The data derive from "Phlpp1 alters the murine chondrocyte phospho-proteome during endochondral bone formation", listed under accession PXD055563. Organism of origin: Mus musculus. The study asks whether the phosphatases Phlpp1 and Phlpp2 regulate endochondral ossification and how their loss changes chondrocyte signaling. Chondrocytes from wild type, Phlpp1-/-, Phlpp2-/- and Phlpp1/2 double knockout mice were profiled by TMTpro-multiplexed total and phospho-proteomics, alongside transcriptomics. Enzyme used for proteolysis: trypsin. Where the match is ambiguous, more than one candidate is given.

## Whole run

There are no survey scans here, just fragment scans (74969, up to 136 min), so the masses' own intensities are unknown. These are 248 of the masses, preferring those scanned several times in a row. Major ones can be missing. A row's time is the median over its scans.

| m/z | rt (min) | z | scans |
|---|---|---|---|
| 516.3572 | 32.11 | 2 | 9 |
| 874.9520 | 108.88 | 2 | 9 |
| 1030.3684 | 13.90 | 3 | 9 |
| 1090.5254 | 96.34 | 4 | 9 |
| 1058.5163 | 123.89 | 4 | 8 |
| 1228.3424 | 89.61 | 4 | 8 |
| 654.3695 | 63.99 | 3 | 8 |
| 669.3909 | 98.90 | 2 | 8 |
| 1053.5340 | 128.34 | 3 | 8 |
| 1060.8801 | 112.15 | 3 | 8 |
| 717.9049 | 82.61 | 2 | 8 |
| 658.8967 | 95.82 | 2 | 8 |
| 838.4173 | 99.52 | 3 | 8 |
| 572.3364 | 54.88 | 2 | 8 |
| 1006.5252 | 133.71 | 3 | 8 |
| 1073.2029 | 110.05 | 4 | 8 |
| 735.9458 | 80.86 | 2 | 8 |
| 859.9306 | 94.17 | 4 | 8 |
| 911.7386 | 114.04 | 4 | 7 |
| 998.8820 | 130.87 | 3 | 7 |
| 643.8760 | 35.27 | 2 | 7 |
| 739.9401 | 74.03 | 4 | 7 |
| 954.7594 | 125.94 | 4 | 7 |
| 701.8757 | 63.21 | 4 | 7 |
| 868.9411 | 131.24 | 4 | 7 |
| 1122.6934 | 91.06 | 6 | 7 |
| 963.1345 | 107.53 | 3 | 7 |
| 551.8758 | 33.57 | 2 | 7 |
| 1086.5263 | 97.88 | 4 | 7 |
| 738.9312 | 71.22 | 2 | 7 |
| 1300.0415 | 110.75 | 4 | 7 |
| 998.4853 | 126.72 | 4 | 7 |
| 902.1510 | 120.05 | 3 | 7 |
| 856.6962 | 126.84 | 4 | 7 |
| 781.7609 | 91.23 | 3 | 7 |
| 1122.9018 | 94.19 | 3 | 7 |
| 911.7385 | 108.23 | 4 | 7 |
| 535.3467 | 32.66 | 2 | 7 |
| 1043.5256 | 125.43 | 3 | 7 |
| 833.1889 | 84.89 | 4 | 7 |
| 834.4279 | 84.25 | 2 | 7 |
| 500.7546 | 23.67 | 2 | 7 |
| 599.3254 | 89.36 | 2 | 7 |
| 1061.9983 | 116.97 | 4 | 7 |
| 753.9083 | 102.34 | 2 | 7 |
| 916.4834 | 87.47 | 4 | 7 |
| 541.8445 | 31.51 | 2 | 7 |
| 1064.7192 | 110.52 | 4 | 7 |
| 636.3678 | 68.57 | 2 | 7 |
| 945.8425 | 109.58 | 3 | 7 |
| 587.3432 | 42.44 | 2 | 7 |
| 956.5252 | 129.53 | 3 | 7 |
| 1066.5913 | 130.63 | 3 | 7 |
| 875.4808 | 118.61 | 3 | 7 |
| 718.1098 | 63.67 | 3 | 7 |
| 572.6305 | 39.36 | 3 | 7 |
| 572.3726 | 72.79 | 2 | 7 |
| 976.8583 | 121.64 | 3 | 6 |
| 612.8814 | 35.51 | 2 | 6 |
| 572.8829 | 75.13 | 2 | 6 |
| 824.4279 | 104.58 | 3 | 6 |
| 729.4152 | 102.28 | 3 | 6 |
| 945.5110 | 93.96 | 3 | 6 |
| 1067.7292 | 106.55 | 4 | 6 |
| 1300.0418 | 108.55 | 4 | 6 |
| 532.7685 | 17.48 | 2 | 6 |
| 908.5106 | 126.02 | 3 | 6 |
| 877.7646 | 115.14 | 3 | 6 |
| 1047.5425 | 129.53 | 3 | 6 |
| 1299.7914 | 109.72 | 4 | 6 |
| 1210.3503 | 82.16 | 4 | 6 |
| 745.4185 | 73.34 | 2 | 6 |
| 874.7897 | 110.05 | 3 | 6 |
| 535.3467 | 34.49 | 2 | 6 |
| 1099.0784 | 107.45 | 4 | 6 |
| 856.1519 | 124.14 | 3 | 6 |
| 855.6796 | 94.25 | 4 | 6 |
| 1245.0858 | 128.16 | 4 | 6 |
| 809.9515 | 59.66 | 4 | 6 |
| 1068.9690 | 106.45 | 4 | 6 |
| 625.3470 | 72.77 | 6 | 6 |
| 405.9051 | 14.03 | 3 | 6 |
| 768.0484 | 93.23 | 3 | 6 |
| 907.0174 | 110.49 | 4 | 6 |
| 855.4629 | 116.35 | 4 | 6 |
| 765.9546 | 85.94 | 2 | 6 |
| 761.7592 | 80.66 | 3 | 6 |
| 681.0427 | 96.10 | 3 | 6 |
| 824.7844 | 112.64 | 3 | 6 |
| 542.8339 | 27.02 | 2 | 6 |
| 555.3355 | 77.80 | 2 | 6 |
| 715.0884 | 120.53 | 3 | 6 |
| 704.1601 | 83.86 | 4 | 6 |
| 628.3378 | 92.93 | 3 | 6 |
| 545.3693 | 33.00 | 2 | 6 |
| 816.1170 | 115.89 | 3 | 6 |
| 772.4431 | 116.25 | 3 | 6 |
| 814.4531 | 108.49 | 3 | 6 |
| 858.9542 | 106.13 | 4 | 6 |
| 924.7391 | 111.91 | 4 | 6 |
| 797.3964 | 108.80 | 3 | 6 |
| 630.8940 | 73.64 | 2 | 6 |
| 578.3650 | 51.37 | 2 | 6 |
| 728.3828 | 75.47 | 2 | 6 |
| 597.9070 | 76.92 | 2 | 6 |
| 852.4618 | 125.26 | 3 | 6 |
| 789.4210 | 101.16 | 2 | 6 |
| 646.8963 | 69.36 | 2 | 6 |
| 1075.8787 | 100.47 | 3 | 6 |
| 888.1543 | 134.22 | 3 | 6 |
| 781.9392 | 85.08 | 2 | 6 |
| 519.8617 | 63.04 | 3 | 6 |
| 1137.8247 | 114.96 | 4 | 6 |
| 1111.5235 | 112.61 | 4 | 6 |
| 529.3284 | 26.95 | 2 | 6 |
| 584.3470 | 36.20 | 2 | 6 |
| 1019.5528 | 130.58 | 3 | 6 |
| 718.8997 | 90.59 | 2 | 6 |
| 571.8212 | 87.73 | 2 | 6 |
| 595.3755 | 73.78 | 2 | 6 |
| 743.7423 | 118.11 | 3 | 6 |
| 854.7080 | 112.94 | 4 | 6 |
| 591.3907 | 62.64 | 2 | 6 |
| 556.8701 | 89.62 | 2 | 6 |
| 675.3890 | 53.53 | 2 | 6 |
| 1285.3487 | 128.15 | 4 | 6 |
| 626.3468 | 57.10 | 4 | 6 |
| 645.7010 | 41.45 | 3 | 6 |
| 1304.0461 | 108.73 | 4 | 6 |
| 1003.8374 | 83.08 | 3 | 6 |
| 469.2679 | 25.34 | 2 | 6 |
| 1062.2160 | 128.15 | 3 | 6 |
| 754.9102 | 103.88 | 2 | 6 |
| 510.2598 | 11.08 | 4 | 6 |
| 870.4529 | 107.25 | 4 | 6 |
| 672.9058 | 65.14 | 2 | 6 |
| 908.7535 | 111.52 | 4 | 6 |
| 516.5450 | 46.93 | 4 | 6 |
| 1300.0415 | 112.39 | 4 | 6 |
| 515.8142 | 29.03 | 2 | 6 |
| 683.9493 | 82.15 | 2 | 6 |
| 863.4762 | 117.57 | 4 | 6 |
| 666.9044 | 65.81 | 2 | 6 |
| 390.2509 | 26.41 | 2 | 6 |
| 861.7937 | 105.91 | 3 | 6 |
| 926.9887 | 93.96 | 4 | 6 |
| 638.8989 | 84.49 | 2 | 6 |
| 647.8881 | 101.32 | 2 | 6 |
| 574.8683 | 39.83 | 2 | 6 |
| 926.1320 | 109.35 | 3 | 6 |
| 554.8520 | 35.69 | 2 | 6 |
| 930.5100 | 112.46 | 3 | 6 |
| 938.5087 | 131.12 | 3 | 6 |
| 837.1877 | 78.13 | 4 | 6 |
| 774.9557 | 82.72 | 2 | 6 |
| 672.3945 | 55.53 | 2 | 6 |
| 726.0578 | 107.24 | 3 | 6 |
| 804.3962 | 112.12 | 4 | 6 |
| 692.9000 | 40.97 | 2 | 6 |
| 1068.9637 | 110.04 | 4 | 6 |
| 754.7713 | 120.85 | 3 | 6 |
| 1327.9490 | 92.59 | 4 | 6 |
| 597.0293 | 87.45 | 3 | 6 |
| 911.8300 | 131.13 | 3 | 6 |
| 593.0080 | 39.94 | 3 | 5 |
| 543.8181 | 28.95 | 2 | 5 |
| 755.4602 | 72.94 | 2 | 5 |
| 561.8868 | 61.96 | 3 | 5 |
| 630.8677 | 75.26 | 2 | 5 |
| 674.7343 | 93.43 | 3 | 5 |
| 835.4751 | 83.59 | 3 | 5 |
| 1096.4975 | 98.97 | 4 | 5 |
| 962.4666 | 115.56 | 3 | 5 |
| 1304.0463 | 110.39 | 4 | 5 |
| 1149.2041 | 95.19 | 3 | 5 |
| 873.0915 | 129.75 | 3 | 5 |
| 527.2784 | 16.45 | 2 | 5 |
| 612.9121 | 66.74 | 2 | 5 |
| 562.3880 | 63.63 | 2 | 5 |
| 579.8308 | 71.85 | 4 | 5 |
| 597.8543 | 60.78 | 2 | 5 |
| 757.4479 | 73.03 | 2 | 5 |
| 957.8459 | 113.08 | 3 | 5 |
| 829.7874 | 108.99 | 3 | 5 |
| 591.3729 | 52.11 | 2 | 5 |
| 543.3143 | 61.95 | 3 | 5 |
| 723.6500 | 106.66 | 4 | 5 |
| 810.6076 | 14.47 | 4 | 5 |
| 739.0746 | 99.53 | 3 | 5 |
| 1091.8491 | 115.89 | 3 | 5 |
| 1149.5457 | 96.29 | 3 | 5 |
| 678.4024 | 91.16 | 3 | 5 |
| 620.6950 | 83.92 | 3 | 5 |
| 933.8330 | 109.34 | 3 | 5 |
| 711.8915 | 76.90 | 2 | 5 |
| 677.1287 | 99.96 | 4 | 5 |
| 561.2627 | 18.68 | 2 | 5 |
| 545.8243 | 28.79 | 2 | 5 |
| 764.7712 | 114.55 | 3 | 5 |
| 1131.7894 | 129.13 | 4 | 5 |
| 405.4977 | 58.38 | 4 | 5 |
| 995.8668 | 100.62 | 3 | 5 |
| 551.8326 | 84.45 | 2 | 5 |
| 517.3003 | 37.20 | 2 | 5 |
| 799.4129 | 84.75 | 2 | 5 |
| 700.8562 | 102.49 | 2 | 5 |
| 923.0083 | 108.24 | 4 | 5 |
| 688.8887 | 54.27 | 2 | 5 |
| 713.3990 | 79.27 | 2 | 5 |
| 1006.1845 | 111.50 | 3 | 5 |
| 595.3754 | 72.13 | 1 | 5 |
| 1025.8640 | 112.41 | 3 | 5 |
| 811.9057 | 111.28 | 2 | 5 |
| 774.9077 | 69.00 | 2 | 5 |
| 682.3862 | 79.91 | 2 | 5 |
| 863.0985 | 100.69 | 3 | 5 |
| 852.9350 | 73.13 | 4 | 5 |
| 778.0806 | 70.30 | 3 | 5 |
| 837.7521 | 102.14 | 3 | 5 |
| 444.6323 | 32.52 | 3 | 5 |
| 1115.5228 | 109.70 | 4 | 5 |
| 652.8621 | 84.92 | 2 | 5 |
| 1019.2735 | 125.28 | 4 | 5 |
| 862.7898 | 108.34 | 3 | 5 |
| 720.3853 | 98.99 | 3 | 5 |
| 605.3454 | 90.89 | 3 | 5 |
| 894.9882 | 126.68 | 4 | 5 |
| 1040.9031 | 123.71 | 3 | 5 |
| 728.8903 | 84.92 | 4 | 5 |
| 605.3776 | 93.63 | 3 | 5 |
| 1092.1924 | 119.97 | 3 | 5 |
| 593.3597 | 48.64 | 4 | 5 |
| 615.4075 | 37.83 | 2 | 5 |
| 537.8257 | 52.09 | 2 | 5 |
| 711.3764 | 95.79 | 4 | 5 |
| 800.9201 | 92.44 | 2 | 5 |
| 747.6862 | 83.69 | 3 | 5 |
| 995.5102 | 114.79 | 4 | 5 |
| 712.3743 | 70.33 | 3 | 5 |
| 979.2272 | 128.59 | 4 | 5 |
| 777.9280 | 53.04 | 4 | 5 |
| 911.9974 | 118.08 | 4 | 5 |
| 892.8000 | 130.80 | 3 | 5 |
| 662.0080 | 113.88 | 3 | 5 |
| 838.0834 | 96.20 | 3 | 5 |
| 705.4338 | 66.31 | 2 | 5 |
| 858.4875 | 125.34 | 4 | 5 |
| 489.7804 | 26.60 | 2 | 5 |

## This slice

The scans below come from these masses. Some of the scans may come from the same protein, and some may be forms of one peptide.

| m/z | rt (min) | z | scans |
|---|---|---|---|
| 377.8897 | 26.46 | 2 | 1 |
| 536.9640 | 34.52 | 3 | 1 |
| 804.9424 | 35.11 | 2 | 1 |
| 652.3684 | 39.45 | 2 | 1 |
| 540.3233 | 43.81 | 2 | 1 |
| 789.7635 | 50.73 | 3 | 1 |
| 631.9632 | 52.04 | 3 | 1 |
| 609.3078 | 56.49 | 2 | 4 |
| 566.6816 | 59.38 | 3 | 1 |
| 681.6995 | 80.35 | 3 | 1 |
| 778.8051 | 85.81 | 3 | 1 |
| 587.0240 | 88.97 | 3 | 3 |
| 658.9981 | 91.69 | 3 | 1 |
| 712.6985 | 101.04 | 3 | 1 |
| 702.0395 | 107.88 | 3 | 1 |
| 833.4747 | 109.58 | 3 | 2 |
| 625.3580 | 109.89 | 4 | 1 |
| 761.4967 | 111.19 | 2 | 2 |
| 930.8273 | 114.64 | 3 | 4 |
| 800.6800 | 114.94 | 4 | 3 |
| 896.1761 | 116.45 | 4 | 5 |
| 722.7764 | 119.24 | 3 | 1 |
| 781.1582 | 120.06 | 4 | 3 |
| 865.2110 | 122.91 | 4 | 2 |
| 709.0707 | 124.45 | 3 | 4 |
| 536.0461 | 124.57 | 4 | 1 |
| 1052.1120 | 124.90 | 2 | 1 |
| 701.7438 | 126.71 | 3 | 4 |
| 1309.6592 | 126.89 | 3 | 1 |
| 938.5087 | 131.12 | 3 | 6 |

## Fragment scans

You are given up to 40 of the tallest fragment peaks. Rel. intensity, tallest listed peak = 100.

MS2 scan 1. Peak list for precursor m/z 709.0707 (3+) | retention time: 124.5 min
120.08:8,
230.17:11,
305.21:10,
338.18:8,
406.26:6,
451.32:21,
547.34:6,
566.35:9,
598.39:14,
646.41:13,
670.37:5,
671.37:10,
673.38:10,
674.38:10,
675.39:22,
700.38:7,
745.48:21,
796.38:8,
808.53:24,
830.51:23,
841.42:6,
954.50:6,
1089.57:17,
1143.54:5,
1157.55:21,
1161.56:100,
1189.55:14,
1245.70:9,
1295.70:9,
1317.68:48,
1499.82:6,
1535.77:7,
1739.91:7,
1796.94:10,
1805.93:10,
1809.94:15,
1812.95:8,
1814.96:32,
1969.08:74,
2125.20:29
Proposed peptide: [+304.2071]-TFC[+57.0215]QLILDPIFK[+304.2071] plus a sodium ion in place of a proton (+21.982 Da), site not determined, 90%
From: Elongation factor 2 (Eef2, P58252)
Fragment annotation: 120.08 = imm(F), 305.21 = whole tag, 406.26 = b1, 451.32 = y1, 598.39 = y2, 808.53 = y4, 841.42 = b4, 954.50 = b5, 1317.68 = b8, 2125.20 = precursor

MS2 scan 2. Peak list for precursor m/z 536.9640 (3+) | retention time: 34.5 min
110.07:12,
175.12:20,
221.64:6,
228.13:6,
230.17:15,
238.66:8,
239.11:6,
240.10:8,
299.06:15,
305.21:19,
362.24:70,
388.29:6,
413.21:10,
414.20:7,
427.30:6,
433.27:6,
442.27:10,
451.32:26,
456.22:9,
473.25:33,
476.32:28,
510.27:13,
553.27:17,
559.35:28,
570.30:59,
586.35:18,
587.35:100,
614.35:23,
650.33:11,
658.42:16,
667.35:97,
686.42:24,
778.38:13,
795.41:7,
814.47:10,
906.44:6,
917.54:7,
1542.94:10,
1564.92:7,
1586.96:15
Proposed peptide: [+304.2071]-GPQVQQPPPSNR, 99%
From: Protein transport protein Sec23A (Sec23a, Q01405)
Fragment annotation: 175.12 = y1, 228.13 = int. QV, 305.21 = whole tag, 362.24 = b1, 456.22 = y4-17, 473.25 = y4, 553.27 = y5-17, 559.35 = a3, 570.30 = y5, 587.35 = b3, 650.33 = y6-17, 658.42 = a4, 667.35 = y6, 686.42 = b4, 778.38 = y7-17, 795.41 = y7, 814.47 = b5, 906.44 = y8-17

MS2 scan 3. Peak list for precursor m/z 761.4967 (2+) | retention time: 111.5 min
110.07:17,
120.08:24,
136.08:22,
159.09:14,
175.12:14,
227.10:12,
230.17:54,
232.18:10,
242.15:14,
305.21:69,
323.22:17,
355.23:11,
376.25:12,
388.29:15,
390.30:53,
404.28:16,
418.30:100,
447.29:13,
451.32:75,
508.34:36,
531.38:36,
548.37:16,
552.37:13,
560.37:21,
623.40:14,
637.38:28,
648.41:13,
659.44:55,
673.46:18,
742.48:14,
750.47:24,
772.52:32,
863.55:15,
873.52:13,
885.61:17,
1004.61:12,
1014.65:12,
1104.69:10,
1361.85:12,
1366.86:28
Proposed peptide: [+304.2071]-IIQLIEGK[+304.2071], 99%
From: 3'(2'),5'-bisphosphate nucleotidase 1 (Bpnt1, A0A1B0GRV0)
Fragment annotation: 242.15 = int. IQ, 305.21 = whole tag, 355.23 = int. IQL, 390.30 = a1, 418.30 = b1, 451.32 = y1, 508.34 = y2, 531.38 = b2, 637.38 = y3, 659.44 = b3, 750.47 = y4, 772.52 = b4, 863.55 = y5, 885.61 = b5, 1014.65 = b6, 1104.69 = y7
Probable co-eluting peptide: [+304.2071]-AAILSMLPEEEVAATK[+304.2071] (3+), giving 447.29 = b2, 552.37 = y2, 560.37 = b3, 623.40 = y3, 673.46 = b4, 1004.61 = b7

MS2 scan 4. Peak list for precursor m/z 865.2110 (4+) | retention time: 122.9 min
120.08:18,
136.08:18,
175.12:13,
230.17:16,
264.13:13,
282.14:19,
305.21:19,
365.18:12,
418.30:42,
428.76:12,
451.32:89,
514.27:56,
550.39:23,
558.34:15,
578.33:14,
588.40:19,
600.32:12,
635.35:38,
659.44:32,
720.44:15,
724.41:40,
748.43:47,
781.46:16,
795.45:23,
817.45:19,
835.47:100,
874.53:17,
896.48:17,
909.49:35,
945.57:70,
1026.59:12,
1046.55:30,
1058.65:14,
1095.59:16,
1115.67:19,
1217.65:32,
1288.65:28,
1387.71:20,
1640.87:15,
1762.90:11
Proposed peptide: [+304.2071]-IC[+57.0215]GLSPTTTLAIYFEVVNQHNAPIPQGGR, 99%
From: Protein transport protein Sec23A (Sec23a, Q01405)
Fragment annotation: 120.08 = imm(F), 136.08 = imm(Y), 175.12 = y1, 305.21 = whole tag, 418.30 = b1, 514.27 = y5, 578.33 = b2, 635.35 = b3, 720.44 = a4, 724.41 = y7, 748.43 = b4, 795.45 = y8, 817.45 = b5-18, 835.47 = b5, 909.49 = y9, 1046.55 = y10, 1217.65 = b9-18, 1288.65 = y12, 1387.71 = y13, 1762.90 = y16

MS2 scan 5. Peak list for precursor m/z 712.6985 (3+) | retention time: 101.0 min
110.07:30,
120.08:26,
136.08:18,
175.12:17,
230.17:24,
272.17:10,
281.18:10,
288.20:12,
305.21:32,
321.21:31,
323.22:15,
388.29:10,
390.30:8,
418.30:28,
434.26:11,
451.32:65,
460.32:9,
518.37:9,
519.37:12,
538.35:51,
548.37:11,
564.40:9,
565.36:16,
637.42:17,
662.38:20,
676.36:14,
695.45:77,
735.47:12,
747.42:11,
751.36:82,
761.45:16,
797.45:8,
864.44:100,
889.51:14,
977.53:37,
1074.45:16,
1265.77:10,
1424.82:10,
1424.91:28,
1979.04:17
Proposed peptide: [+304.2071]-EAMDLIMAC[+57.0215]C[+57.0215]VSK[+304.2071], 99%
From: Exportin-5 (Xpo5, Q924C1)
Fragment annotation: 305.21 = whole tag, 434.26 = b1, 451.32 = y1, 538.35 = y2, 637.42 = y3, 751.36 = b4, 797.45 = y4, 864.44 = b5, 977.53 = b6
Probable co-eluting peptide: [+304.2071]-GQTAVQISQALGLNK[+304.2071] (3+), giving 565.36 = y2, 662.38 = b4, 735.47 = y4, 761.45 = b5, 889.51 = b6

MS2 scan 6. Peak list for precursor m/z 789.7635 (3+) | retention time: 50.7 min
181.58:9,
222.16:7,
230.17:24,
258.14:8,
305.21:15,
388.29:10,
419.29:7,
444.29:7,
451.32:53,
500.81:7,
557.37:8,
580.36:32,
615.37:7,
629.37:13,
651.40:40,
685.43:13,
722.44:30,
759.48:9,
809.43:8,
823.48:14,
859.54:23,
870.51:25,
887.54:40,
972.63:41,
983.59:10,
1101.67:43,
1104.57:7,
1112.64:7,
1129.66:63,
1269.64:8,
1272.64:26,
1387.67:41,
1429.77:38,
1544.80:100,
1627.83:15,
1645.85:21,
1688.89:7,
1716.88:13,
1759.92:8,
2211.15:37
Proposed peptide: [+304.2071]-RLQGQLEQGDDTAAEK[+304.2071], 99%
From: ATP-binding cassette sub-family F member 1 (Abcf1, Q6P542)
Fragment annotation: 305.21 = whole tag, 451.32 = y1, 500.81 = b6^2+, 557.37 = b2-17, 580.36 = y2, 629.37 = b8^2+, 651.40 = y3, 685.43 = b3-17, 722.44 = y4, 759.48 = b4, 823.48 = y5, 859.54 = a5, 870.51 = b5-17, 887.54 = b5, 983.59 = b6-17, 1101.67 = a7, 1112.64 = b7-17, 1129.66 = b7, 1429.77 = b10, 1544.80 = b11, 1627.83 = b12-18, 1645.85 = b12, 1688.89 = a13, 1716.88 = b13

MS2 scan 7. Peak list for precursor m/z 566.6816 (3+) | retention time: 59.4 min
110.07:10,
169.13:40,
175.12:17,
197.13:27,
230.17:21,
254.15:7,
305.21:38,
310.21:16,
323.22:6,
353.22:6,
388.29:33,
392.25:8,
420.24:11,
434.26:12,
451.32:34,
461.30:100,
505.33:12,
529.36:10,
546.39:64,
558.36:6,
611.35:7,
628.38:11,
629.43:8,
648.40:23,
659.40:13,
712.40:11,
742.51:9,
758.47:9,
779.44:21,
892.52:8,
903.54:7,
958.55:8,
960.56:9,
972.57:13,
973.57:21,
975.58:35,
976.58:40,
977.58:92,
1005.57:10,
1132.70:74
Proposed peptide: IK[+304.2071]PVLMM[+15.9949]NK[+304.2071], 60%; or another sequence or form, 40%
From: Elongation factor 2 (Eef2, P58252), if the peptide is right
Fragment annotation: 305.21 = whole tag, 451.32 = y1, 529.36 = b2-17, 546.39 = b2, 648.40 = y3-64, 712.40 = y3, 742.51 = b4, 779.44 = y4-64, 892.52 = y5-64

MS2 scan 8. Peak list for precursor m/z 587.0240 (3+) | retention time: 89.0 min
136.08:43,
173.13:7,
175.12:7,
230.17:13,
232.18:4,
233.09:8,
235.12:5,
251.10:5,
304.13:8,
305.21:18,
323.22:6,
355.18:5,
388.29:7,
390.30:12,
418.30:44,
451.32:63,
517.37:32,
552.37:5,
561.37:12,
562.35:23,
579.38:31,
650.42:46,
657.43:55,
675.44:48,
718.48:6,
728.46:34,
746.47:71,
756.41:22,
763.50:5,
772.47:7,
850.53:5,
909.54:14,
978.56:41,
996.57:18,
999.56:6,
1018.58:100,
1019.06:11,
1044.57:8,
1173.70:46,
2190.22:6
Proposed peptide: [+304.2071]-LVASAYSIAQK[+304.2071], 99%
From: 3'(2'),5'-bisphosphate nucleotidase 1 (Bpnt1, A0A1B0GRV0)
Fragment annotation: 136.08 = imm(Y), 233.09 = int. YS-18, 251.10 = int. YS, 305.21 = whole tag, 390.30 = a1, 418.30 = b1, 451.32 = y1, 517.37 = b2, 561.37 = y2-18, 562.35 = y2-17, 579.38 = y2, 650.42 = y3, 657.43 = b4-18, 675.44 = b4, 718.48 = a5, 728.46 = b5-18, 746.47 = b5, 763.50 = y4, 850.53 = y5, 909.54 = b6, 978.56 = b7-18, 996.57 = b7

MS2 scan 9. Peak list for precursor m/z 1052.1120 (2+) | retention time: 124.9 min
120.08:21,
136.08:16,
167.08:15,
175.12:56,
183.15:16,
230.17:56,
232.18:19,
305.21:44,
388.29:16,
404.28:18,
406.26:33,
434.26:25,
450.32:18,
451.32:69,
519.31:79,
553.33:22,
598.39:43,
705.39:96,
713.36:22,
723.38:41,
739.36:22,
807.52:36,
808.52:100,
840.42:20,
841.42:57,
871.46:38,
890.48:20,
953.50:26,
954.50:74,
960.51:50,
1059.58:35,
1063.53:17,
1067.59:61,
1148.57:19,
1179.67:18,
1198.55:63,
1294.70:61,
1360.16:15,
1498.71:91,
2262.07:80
Relative to scan 1, this peptide measures about 21.98 Da lighter. Recurring here: that scan's b1, b4, b5, y1, y2 and y4.
Proposed peptide: [+304.2071]-TFC[+57.0215]QLILDPIFK[+304.2071], 99%
From: Elongation factor 2 (Eef2, P58252)
Fragment annotation: 120.08 = imm(F), 305.21 = whole tag, 406.26 = b1, 451.32 = y1, 553.33 = b2, 598.39 = y2, 713.36 = b3, 808.52 = y4, 841.42 = b4, 954.50 = b5, 1067.59 = b6

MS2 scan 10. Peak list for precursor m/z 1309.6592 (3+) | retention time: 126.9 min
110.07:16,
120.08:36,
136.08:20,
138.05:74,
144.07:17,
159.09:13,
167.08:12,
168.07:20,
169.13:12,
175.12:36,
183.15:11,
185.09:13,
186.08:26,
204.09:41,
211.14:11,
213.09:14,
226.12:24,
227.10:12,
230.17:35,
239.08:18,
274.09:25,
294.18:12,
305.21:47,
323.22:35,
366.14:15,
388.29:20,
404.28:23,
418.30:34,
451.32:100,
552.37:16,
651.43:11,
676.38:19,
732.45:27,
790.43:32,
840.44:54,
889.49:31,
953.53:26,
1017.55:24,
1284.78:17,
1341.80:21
Proposed peptide: unidentified

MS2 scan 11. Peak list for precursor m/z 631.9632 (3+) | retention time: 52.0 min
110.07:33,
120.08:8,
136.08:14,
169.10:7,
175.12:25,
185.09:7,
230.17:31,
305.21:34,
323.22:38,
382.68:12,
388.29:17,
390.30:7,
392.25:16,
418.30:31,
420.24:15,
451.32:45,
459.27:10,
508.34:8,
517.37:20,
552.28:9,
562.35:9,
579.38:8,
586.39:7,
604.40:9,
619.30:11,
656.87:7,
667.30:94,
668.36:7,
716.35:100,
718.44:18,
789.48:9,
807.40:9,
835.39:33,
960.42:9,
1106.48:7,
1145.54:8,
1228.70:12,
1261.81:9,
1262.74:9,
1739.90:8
Proposed peptide: [+304.2071]-SC[+57.0215]DPAVEDPC[+57.0215]GLNR, 99%
From: Exportin-5 (Xpo5, Q924C1)
Fragment annotation: 175.12 = y1, 305.21 = whole tag, 392.25 = b1, 459.27 = y4, 552.28 = b2, 619.30 = y5, 667.30 = b3, 716.35 = y6, 807.40 = a5, 835.39 = b5, 960.42 = y8

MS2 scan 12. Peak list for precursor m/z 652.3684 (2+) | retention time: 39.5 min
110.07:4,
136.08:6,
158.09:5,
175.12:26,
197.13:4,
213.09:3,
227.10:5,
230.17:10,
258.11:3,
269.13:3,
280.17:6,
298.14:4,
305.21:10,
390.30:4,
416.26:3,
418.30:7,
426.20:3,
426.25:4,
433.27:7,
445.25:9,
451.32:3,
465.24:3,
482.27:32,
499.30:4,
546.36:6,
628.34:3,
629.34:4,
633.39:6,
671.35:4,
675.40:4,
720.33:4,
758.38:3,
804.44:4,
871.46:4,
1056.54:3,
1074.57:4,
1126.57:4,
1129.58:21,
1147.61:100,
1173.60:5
Proposed peptide: [+304.2071]-QLSPEAQAR, 99%
From: PHD finger protein 14 (Phf14, Q9D4H9)
Fragment annotation: 158.09 = y1-17, 175.12 = y1, 298.14 = int. PEA, 305.21 = whole tag, 426.20 = int. PEAQ, 433.27 = b1, 445.25 = y4, 546.36 = b2, 633.39 = b3, 671.35 = y6, 758.38 = y7, 871.46 = y8

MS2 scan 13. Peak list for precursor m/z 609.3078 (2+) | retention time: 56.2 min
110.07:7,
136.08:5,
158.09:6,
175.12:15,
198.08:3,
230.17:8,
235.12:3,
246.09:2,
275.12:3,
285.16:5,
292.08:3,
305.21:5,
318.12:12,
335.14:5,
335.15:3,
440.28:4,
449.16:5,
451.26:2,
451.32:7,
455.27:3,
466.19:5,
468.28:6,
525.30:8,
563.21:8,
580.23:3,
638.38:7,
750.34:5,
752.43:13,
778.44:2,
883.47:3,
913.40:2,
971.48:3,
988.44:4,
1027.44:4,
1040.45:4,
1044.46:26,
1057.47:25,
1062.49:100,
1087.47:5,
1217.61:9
Proposed peptide: [+304.2071]-YGLNMC[+57.0215]R, 99%
From: Small ribosomal subunit protein uS14 (Rps29, P62274)
Fragment annotation: 136.08 = imm(Y), 158.09 = y1-17, 175.12 = y1, 285.16 = int. GLN, 305.21 = whole tag, 318.12 = y2-17, 335.15 = y2, 440.28 = a1, 449.16 = y3-17, 466.19 = y3, 468.28 = b1, 525.30 = b2, 563.21 = y4-17, 580.23 = y4, 638.38 = b3, 750.34 = y6, 752.43 = b4, 883.47 = b5, 1217.61 = precursor

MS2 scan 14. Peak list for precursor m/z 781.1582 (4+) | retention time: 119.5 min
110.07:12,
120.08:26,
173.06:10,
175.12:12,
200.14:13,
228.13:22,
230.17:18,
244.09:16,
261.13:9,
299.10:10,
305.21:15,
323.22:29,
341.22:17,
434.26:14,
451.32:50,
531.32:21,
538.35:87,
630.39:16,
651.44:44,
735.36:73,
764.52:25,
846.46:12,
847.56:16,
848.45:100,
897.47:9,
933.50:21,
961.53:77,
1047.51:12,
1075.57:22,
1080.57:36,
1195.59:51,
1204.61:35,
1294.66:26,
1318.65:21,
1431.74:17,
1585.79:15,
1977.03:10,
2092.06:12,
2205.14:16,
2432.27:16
Proposed peptide: [+304.2071]-DGSGFLINLIDSPGHVDFSSEVTAALR, 90%
From: Elongation factor 2 (Eef2, P58252)
Fragment annotation: 110.07 = imm(H), 120.08 = imm(F), 175.12 = y1, 305.21 = whole tag, 341.22 = int. LIN, 531.32 = y5, 630.39 = y6, 846.46 = y8, 933.50 = y9, 1080.57 = y10, 1195.59 = y11, 1294.66 = y12, 1585.79 = y15
Probable co-eluting peptide: [+304.2071]-EWDLLNENIM[+15.9949]LLSK[+304.2071] (3+), giving 451.32 = y1, 538.35 = y2, 651.44 = y3, 735.36 = b3, 764.52 = y4, 848.45 = b4, 961.53 = b5, 1075.57 = b6, 1204.61 = b7, 1318.65 = b8, 1431.74 = b9

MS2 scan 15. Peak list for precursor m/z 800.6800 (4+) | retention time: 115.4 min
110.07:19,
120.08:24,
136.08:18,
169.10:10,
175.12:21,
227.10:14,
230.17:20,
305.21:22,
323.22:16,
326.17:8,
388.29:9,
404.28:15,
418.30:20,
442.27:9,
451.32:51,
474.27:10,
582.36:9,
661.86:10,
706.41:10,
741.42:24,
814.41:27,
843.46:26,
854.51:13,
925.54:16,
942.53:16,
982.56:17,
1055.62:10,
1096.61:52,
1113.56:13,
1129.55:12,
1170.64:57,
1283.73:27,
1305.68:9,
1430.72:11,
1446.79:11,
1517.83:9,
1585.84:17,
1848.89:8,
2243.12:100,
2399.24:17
Proposed peptide: [+304.2071]-AATTGHVIDIYAC[+57.0215]ALDQTGLLEMK[+304.2071], 90%
From: Protein transport protein Sec23A (Sec23a, Q01405)
Fragment annotation: 110.07 = imm(H), 136.08 = imm(Y), 305.21 = whole tag, 451.32 = y1, 582.36 = y2, 706.41 = b5, 843.46 = b6, 942.53 = b7, 1055.62 = b8, 1170.64 = b9, 1283.73 = b10, 1446.79 = b11, 1517.83 = b12

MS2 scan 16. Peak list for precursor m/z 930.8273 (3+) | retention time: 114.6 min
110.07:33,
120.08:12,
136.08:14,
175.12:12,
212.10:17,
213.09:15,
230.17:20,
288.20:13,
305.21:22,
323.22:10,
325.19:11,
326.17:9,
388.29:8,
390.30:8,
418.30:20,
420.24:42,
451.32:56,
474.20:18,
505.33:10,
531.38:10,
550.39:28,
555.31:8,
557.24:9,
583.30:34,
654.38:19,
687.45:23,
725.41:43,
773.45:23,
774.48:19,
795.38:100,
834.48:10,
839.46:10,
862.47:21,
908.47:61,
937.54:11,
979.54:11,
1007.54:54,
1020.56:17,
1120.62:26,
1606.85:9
Proposed peptide: [+304.2071]-DYPDLVLPNFDM[+15.9949]LYSHVK[+304.2071], 99%
From: Exportin-5 (Xpo5, Q924C1)
Fragment annotation: 110.07 = imm(H), 120.08 = imm(F), 136.08 = imm(Y), 212.10 = int. PN, 213.09 = int. PD, 305.21 = whole tag, 325.19 = int. LPN, 326.17 = int. PDL, 420.24 = b1, 451.32 = y1, 474.20 = int. PNFD, 550.39 = y2, 555.31 = a2, 583.30 = b2, 687.45 = y3, 774.48 = y4, 795.38 = b4, 908.47 = b5, 937.54 = y5, 979.54 = a6, 1007.54 = b6, 1120.62 = b7, 1606.85 = y11-64

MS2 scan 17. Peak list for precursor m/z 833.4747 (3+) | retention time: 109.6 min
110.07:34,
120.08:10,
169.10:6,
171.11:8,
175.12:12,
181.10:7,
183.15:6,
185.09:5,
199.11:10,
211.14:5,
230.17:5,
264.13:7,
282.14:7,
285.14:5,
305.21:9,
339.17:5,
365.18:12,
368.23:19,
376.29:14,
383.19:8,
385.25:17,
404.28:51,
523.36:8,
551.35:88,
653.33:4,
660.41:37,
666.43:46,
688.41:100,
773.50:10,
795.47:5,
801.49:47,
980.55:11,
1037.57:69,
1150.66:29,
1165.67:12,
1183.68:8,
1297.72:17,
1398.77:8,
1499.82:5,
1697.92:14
Proposed peptide: [+304.2071]-VFHLPTTTFIGGQEPALPLR, 99%
From: 2-oxoglutarate dehydrogenase complex component E1 (Ogdh, Q60597)
Fragment annotation: 110.07 = imm(H), 120.08 = imm(F), 169.10 = int. PA, 171.11 = int. IG, 175.12 = y1, 181.10 = int. PT-18, 183.15 = int. LP-28, 199.11 = int. PT, 211.14 = int. LP, 285.14 = int. FH, 305.21 = whole tag, 368.23 = y3-17, 376.29 = a1, 385.25 = y3, 404.28 = b1, 523.36 = a2, 551.35 = b2, 660.41 = a3, 666.43 = y6, 688.41 = b3, 773.50 = a4, 795.47 = y7, 801.49 = b4, 980.55 = y9, 1037.57 = y10, 1150.66 = y11, 1183.68 = b8-18, 1297.72 = y12, 1398.77 = y13, 1499.82 = y14, 1697.92 = y16

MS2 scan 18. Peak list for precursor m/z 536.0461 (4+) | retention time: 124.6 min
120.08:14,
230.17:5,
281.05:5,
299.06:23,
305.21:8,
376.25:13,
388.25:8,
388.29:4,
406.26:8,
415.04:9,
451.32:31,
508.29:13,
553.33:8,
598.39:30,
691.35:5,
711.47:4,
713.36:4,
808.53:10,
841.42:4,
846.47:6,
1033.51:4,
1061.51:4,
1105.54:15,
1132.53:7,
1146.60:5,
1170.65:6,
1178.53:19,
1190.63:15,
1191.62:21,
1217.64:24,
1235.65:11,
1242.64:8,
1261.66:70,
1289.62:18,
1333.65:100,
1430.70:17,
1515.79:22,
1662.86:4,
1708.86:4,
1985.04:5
Compared with scan 9, this peptide measures about 37.95 Da heavier. Recurring here: scan 9's b1, b2, b3, b4, y1, y2 and y4.
Proposed peptide: [+304.2071]-TFC[+57.0215]QLILDPIFK[+304.2071] + a calcium ion in place of two protons (+37.947 Da) (site open), 90%
From: Elongation factor 2 (Eef2, P58252)
Fragment annotation: 120.08 = imm(F), 305.21 = whole tag, 406.26 = b1, 451.32 = y1, 553.33 = b2, 598.39 = y2, 711.47 = y3, 713.36 = b3, 808.53 = y4, 841.42 = b4, 1333.65 = b8, 1430.70 = b9

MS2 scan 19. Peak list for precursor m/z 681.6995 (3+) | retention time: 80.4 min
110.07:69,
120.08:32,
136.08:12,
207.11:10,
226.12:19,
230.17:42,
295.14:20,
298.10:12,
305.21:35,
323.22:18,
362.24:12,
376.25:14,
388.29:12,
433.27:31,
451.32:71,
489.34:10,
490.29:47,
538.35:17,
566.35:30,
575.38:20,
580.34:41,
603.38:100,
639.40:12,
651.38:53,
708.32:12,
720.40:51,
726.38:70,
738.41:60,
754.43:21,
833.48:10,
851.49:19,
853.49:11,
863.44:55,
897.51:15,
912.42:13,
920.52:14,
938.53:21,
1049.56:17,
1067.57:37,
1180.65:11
Proposed peptide: [+304.2071]-GAFASLSELHC[+57.0215]DK[+304.2071], 99%
From: Hemoglobin fetal subunit beta (P02081, Bos taurus) (or a close relative), a common contaminant
Fragment annotation: 110.07 = imm(H), 120.08 = imm(F), 298.10 = int. HC[+57.0215], 305.21 = whole tag, 362.24 = b1, 433.27 = b2, 451.32 = y1, 566.35 = y2, 580.34 = b3, 651.38 = b4, 720.40 = b5-18, 726.38 = y3, 738.41 = b5, 833.48 = b6-18, 851.49 = b6, 863.44 = y4, 920.52 = b7-18, 938.53 = b7, 1049.56 = b8-18, 1067.57 = b8, 1180.65 = b9

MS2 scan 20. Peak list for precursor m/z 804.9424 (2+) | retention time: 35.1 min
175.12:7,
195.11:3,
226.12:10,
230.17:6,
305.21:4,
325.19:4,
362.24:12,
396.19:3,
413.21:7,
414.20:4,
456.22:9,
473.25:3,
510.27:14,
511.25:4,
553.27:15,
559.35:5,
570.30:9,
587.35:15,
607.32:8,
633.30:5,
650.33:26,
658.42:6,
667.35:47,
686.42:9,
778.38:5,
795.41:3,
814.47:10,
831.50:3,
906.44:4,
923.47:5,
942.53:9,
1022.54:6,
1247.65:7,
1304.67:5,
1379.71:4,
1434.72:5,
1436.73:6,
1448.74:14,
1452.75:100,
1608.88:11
The same neutral mass as scan 2, in a different charge state. The peaks in common include scan 2's b3, b4, b5, y1, y4, y5, y6 and y7.
Proposed peptide: [+304.2071]-GPQVQQPPPSNR, 99%
From: Protein transport protein Sec23A (Sec23a, Q01405)
Fragment annotation: 175.12 = y1, 195.11 = int. PP, 226.12 = int. PQ, 305.21 = whole tag, 325.19 = int. PQV, 362.24 = b1, 396.19 = int. PPSN, 456.22 = y4-17, 473.25 = y4, 553.27 = y5-17, 559.35 = a3, 570.30 = y5, 587.35 = b3, 650.33 = y6-17, 658.42 = a4, 667.35 = y6, 686.42 = b4, 778.38 = y7-17, 795.41 = y7, 814.47 = b5, 906.44 = y8-17, 923.47 = y8, 942.53 = b6, 1022.54 = y9, 1247.65 = y11, 1608.88 = precursor

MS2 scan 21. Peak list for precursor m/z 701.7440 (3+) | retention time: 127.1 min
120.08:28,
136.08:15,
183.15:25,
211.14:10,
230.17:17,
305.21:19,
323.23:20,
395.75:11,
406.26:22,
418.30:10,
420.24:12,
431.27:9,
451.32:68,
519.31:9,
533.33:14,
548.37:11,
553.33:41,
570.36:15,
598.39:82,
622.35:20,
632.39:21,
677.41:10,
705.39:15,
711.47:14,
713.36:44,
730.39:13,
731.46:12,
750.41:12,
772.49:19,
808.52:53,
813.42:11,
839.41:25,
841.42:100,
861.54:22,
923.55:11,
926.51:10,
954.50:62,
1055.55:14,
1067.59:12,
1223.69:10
The same neutral mass as scan 9, at another charge, but 2 min later. The peaks in common include scan 9's b2, b3, b4, b5, b6, y1, y2 and y4.
Proposed peptide: [+304.2071]-TFC[+57.0215]QLILDPIFK[+304.2071], 99%
From: Elongation factor 2 (Eef2, P58252)
Fragment annotation: 120.08 = imm(F), 183.15 = int. PI-28, 211.14 = int. PI, 305.21 = whole tag, 406.26 = b1, 451.32 = y1, 553.33 = b2, 598.39 = y2, 711.47 = y3, 713.36 = b3, 808.52 = y4, 813.42 = a4, 841.42 = b4, 923.55 = y5, 926.51 = a5, 954.50 = b5, 1067.59 = b6

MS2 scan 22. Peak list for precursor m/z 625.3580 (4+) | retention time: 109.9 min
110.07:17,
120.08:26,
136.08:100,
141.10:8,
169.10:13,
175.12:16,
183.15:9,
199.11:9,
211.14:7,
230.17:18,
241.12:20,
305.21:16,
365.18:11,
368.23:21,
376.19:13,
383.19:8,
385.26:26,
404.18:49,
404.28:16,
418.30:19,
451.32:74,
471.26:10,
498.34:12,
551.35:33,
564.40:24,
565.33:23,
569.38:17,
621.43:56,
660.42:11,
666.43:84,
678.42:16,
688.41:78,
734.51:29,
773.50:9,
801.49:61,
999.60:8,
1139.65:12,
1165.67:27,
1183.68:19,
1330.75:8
The same neutral mass as scan 17, in a different charge state and at about the same time. Shared peaks include scan 17's b1, b2, b3, b4, y1, y3 and y6.
Proposed peptide: [+304.2071]-VFHLPTTTFIGGQEPALPLR, 99%
From: 2-oxoglutarate dehydrogenase complex component E1 (Ogdh, Q60597)
Fragment annotation: 110.07 = imm(H), 120.08 = imm(F), 141.10 = int. PA-28, 169.10 = int. PA, 175.12 = y1, 183.15 = int. LP-28, 199.11 = int. PT, 211.14 = int. LP, 305.21 = whole tag, 368.23 = y3-17, 385.26 = y3, 404.28 = b1, 498.34 = y4, 551.35 = b2, 569.38 = y5, 660.42 = a3, 666.43 = y6, 688.41 = b3, 773.50 = a4, 801.49 = b4, 999.60 = b6, 1183.68 = b8-18, 1330.75 = b9-18

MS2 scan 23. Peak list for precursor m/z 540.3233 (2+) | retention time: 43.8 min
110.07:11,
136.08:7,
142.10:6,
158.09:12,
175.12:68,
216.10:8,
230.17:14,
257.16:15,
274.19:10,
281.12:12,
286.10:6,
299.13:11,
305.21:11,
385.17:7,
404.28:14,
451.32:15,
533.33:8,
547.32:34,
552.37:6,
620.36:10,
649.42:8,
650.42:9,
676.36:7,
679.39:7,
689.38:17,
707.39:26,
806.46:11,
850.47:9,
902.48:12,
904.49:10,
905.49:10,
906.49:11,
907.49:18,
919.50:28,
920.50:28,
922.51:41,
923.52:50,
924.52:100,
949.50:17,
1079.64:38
Proposed peptide: [+304.2071]-VESSVVR, 99%
From: Dimethyladenosine transferase (Dimt1, Q9D0D4)
Fragment annotation: 158.09 = y1-17, 175.12 = y1, 257.16 = y2-17, 274.19 = y2, 305.21 = whole tag, 404.28 = b1, 533.33 = b2, 547.32 = y5, 620.36 = b3, 676.36 = y6, 679.39 = a4, 689.38 = b4-18, 707.39 = b4, 806.46 = b5, 1079.64 = precursor

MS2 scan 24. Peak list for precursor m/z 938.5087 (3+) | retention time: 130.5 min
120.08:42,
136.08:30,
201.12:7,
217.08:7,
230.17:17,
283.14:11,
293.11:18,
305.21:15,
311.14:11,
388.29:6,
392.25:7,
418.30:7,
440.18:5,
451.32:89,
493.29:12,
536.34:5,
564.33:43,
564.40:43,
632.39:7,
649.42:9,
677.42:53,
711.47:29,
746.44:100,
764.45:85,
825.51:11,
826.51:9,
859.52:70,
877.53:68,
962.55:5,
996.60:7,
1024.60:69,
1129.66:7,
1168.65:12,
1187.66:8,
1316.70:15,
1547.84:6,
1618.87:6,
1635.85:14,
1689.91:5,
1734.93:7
Proposed peptide: [+304.2071]-STAISLFYELSEN[+0.9840]DLNFIK[+304.2071], 80%; or [+304.2071]-STAISLFYELSENDLN[+0.9840]FIK[+304.2071], 20%
The fragments leave the site open.
From: Elongation factor 2 (Eef2, P58252)
Fragment annotation, assuming the first: 120.08 = imm(F), 136.08 = imm(Y), 201.12 = int. IS, 217.08 = int. SE, 283.14 = int. FY-28, 293.11 = int. YE, 305.21 = whole tag, 311.14 = int. FY, 392.25 = b1, 440.18 = int. FYE, 451.32 = y1, 493.29 = b2, 536.34 = a3, 564.33 = b3, 564.40 = y2, 649.42 = a4, 677.42 = b4, 711.47 = y3, 746.44 = b5-18, 764.45 = b5, 825.51 = y4, 859.52 = b6-18, 877.53 = b6, 996.60 = a7, 1024.60 = b7, 1168.65 = y7, 1187.66 = b8, 1316.70 = b9

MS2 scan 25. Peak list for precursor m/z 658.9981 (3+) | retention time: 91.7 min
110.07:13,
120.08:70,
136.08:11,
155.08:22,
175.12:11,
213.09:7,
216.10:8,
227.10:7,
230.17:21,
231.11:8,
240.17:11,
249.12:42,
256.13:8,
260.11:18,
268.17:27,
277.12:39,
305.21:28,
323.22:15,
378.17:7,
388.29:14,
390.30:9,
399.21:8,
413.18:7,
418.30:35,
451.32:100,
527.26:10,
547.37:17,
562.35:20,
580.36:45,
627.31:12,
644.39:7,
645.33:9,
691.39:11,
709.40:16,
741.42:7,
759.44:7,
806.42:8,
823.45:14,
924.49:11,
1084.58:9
Proposed peptide: FETPGIMQFTNEEK[+304.2071], 99%
From: 2-oxoglutarate dehydrogenase complex component E1 (Ogdh, Q60597)
Fragment annotation: 120.08 = imm(F), 155.08 = int. PG, 216.10 = int. TN, 249.12 = a2, 256.13 = int. TPG, 260.11 = int. MQ, 268.17 = int. PGI, 277.12 = b2, 305.21 = whole tag, 378.17 = b3, 399.21 = int. PGIM, 451.32 = y1, 527.26 = int. PGIMQ, 562.35 = y2-18, 580.36 = y2, 627.31 = b6-18, 645.33 = b6, 691.39 = y3-18, 709.40 = y3, 806.42 = y4-17, 823.45 = y4, 924.49 = y5

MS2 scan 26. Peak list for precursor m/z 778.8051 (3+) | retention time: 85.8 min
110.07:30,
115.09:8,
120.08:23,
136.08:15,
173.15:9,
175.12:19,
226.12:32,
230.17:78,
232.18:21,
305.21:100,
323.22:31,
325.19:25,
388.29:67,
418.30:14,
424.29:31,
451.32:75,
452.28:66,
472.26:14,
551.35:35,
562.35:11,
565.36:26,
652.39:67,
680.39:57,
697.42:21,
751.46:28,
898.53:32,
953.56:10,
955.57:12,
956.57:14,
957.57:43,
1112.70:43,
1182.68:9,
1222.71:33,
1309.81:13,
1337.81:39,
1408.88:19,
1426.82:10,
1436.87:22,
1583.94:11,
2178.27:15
Proposed peptide: [+304.2071]-FVEK[+304.2071]PQVFVSNK[+304.2071], 99%
From: Mannose-1-phosphate guanylyltransferase catalytic subunit beta (Gmppb, Q8BTZ7)
Fragment annotation: 120.08 = imm(F), 226.12 = int. PQ, 305.21 = whole tag, 325.19 = int. PQV, 424.29 = a1, 451.32 = y1, 452.28 = b1, 472.26 = int. PQVF, 551.35 = b2, 562.35 = int. EK[+304.2071], 565.36 = y2, 652.39 = y3, 680.39 = b3, 751.46 = y4, 898.53 = y5, 1112.70 = b4, 1222.71 = y8, 1309.81 = a6, 1337.81 = b6, 1408.88 = a7, 1436.87 = b7, 1583.94 = b8

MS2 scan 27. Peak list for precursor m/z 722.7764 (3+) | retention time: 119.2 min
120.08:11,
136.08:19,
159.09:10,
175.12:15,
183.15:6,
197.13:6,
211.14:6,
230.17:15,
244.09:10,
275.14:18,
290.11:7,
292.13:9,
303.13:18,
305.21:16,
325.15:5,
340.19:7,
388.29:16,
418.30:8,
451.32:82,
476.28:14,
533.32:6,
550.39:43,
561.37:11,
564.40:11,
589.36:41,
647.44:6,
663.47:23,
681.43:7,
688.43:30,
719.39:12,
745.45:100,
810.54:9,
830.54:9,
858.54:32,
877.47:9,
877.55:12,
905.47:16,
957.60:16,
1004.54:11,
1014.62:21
Proposed peptide: [+304.2071]-GNIVGLVGVDQFLVK[+304.2071], 99%
From: Elongation factor 2 (Eef2, P58252)
Fragment annotation: 120.08 = imm(F), 244.09 = int. DQ, 305.21 = whole tag, 451.32 = y1, 476.28 = b2, 550.39 = y2, 561.37 = a3, 589.36 = b3, 663.47 = y3, 688.43 = b4, 745.45 = b5, 810.54 = y4, 830.54 = a6, 858.54 = b6, 957.60 = b7, 1014.62 = b8

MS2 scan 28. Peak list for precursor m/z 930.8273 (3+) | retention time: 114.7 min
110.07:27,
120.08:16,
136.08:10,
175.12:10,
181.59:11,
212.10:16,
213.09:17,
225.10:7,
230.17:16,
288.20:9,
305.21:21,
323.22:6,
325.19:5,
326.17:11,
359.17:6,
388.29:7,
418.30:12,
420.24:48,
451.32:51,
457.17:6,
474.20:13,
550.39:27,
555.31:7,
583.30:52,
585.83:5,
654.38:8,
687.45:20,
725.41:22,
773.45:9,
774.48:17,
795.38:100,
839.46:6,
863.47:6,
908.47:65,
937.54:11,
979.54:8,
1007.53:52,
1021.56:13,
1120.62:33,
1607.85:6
Same precursor as scan 16 and at about the same time. Shared peaks include that scan's b5, b6, b7, y1, y2, y3, y4 and y5.
Proposed peptide: [+304.2071]-DYPDLVLPNFDM[+15.9949]LYSHVK[+304.2071], 99%
From: Exportin-5 (Xpo5, Q924C1)
Fragment annotation: 110.07 = imm(H), 120.08 = imm(F), 136.08 = imm(Y), 212.10 = int. PN, 213.09 = int. PD, 225.10 = int. SH, 305.21 = whole tag, 325.19 = int. LPN, 326.17 = int. PDL, 359.17 = int. PNF, 420.24 = b1, 451.32 = y1, 474.20 = int. PNFD, 550.39 = y2, 555.31 = a2, 583.30 = b2, 687.45 = y3, 774.48 = y4, 795.38 = b4, 908.47 = b5, 937.54 = y5, 979.54 = a6, 1007.53 = b6, 1120.62 = b7

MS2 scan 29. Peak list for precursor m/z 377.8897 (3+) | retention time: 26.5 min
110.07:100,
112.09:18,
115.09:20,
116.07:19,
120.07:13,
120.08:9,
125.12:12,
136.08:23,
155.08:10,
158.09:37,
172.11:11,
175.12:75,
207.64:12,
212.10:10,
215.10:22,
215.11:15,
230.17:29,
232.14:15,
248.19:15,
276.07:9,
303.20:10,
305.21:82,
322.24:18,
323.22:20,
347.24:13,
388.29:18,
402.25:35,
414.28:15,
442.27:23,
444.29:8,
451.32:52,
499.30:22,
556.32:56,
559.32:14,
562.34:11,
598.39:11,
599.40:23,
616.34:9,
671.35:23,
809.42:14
Proposed peptide: [+304.2071]-RDGPGLGR, 99%
From: NAD-dependent protein deacetylase sirtuin-1 (Sirt1, Q923E4)
Fragment annotation: 112.09 = imm(R-17), 158.09 = y1-17, 175.12 = y1, 212.10 = int. GPG, 215.11 = y2-17, 232.14 = y2, 305.21 = whole tag, 402.25 = y4, 499.30 = y5, 556.32 = y6, 559.32 = b2-17, 616.34 = b3-17, 671.35 = y7

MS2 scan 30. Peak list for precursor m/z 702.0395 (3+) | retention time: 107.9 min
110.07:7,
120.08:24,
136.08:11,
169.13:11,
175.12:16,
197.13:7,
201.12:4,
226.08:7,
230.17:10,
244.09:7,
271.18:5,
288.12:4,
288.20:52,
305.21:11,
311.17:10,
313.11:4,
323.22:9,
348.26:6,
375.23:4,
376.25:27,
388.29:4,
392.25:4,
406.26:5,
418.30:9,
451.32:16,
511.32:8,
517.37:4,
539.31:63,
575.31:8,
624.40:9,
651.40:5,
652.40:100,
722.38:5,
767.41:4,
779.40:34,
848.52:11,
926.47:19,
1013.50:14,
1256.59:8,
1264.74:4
Proposed peptide: [+304.2071]-AYLPVNESFGFTADLR, 99%
From: Elongation factor 2 (Eef2, P58252)
Fragment annotation: 120.08 = imm(F), 136.08 = imm(Y), 169.13 = int. PV-28, 175.12 = y1, 197.13 = int. PV, 226.08 = int. NE-18, 244.09 = int. NE, 271.18 = y2-17, 288.12 = int. TAD, 288.20 = y2, 305.21 = whole tag, 311.17 = int. PVN, 348.26 = a1, 376.25 = b1, 511.32 = a2, 539.31 = b2, 575.31 = y5, 624.40 = a3, 652.40 = b3, 722.38 = y6, 779.40 = y7, 848.52 = b5, 926.47 = y8, 1013.50 = y9, 1256.59 = y11

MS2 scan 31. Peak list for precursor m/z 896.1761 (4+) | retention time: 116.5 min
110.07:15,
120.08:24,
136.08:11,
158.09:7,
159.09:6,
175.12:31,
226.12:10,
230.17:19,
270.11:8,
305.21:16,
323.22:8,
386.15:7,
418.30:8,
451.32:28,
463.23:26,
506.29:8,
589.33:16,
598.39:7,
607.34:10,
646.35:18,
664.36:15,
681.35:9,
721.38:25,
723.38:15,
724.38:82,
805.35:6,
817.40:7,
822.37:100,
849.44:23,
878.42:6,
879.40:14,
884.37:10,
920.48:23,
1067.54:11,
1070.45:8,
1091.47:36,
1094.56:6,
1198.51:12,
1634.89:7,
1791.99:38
Proposed peptide: [+304.2071]-SNTGGQAFPQC[+57.0215]VFDHWQILPGDPFDNSSR, 90%
From: Elongation factor 2 (Eef2, P58252)
Fragment annotation: 110.07 = imm(H), 120.08 = imm(F), 158.09 = y1-17, 159.09 = imm(W), 175.12 = y1, 226.12 = int. PQ, 270.11 = int. PGD, 305.21 = whole tag, 386.15 = int. PQC[+57.0215], 463.23 = y4, 506.29 = b2, 589.33 = b3-18, 607.34 = b3, 646.35 = b4-18, 664.36 = b4, 721.38 = b5, 805.35 = y7-17, 822.37 = y7, 849.44 = b6, 920.48 = b7, 1067.54 = b8, 1091.47 = y10

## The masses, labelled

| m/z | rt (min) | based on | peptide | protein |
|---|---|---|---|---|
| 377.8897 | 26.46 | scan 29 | [+304.2071]-RDGPGLGR | Sirt1 |
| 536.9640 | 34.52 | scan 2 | [+304.2071]-GPQVQQPPPSNR | Sec23a |
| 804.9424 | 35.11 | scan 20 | [+304.2071]-GPQVQQPPPSNR | Sec23a |
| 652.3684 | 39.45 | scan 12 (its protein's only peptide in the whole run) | [+304.2071]-QLSPEAQAR | Phf14 (rests on one peptide) |
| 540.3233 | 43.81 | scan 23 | [+304.2071]-VESSVVR | Dimt1 |
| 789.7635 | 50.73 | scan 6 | [+304.2071]-RLQGQLEQGDDTAAEK[+304.2071] | Abcf1 |
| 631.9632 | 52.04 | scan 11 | [+304.2071]-SC[+57.0215]DPAVEDPC[+57.0215]GLNR | Xpo5 |
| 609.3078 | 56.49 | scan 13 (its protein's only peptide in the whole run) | [+304.2071]-YGLNMC[+57.0215]R | Rps29 (rests on one peptide) |
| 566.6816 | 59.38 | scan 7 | IK[+304.2071]PVLMM[+15.9949]NK[+304.2071] (uncertain) | Eef2, if the peptide is right |
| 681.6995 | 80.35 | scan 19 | [+304.2071]-GAFASLSELHC[+57.0215]DK[+304.2071] | Hemoglobin fetal subunit beta (P02081) of Bos taurus (or a close relative), a contaminant |
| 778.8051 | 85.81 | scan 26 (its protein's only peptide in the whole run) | [+304.2071]-FVEK[+304.2071]PQVFVSNK[+304.2071] | Gmppb (rests on one peptide) |
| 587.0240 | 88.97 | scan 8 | [+304.2071]-LVASAYSIAQK[+304.2071] | Bpnt1 |
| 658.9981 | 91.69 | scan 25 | FETPGIMQFTNEEK[+304.2071] | Ogdh |
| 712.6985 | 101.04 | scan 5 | [+304.2071]-EAMDLIMAC[+57.0215]C[+57.0215]VSK[+304.2071] | Xpo5 |
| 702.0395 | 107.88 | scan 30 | [+304.2071]-AYLPVNESFGFTADLR | Eef2 |
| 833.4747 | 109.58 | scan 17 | [+304.2071]-VFHLPTTTFIGGQEPALPLR | Ogdh |
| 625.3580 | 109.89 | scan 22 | [+304.2071]-VFHLPTTTFIGGQEPALPLR | Ogdh |
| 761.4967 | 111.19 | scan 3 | [+304.2071]-IIQLIEGK[+304.2071] | Bpnt1 |
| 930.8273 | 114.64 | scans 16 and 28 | [+304.2071]-DYPDLVLPNFDM[+15.9949]LYSHVK[+304.2071] | Xpo5 |
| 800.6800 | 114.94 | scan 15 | [+304.2071]-AATTGHVIDIYAC[+57.0215]ALDQTGLLEMK[+304.2071] | Sec23a |
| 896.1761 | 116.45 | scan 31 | [+304.2071]-SNTGGQAFPQC[+57.0215]VFDHWQILPGDPFDNSSR | Eef2 |
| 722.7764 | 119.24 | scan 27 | [+304.2071]-GNIVGLVGVDQFLVK[+304.2071] | Eef2 |
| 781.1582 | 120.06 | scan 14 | [+304.2071]-DGSGFLINLIDSPGHVDFSSEVTAALR | Eef2 |
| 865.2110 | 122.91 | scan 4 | [+304.2071]-IC[+57.0215]GLSPTTTLAIYFEVVNQHNAPIPQGGR | Sec23a |
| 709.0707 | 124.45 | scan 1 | [+304.2071]-TFC[+57.0215]QLILDPIFK[+304.2071] and a sodium ion in place of a proton (+21.982 Da), position not fixed by the fragments | Eef2 |
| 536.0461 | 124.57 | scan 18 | [+304.2071]-TFC[+57.0215]QLILDPIFK[+304.2071], carrying a calcium ion in place of two protons (+37.947 Da) at an undetermined site | Eef2 |
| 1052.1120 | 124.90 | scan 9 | [+304.2071]-TFC[+57.0215]QLILDPIFK[+304.2071] | Eef2 |
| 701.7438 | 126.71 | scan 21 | [+304.2071]-TFC[+57.0215]QLILDPIFK[+304.2071] | Eef2 |
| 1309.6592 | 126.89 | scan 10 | not assigned | - |
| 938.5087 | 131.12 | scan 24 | [+304.2071]-STAISLFYELSEN[+0.9840]DLNFIK[+304.2071] (site uncertain) | Eef2 |

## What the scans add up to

- Scans 1, 9, 14, 18, 21, 24, 27, 30 and 31: 6 peptides of Elongation factor 2 (Eef2, P58252). These scans cover residues 72-90, 94-120, 288-299, 467-481 and 786-830 of its 858 residues. Scan 7 may belong here too.
- Scans 2, 4, 15 and 20: 3 peptides of Protein transport protein Sec23A (Sec23a, Q01405). These scans cover residues 217-228, 338-361 and 448-476 of its 765 residues.
- Scans 3 and 8: 2 peptides of 3'(2'),5'-bisphosphate nucleotidase 1 (Bpnt1, A0A1B0GRV0). These scans cover residues 11-21 and 240-247 of its 323 residues.
- Scans 5, 11, 16 and 28: 3 peptides of Exportin-5 (Xpo5, Q924C1). These scans cover residues 614-631, 705-718 and 968-980 of its 1204 residues.
- Scans 17, 22 and 25: 2 peptides of 2-oxoglutarate dehydrogenase complex component E1 (Ogdh, Q60597). These scans cover residues 185-204 and 238-251 of its 1023 residues.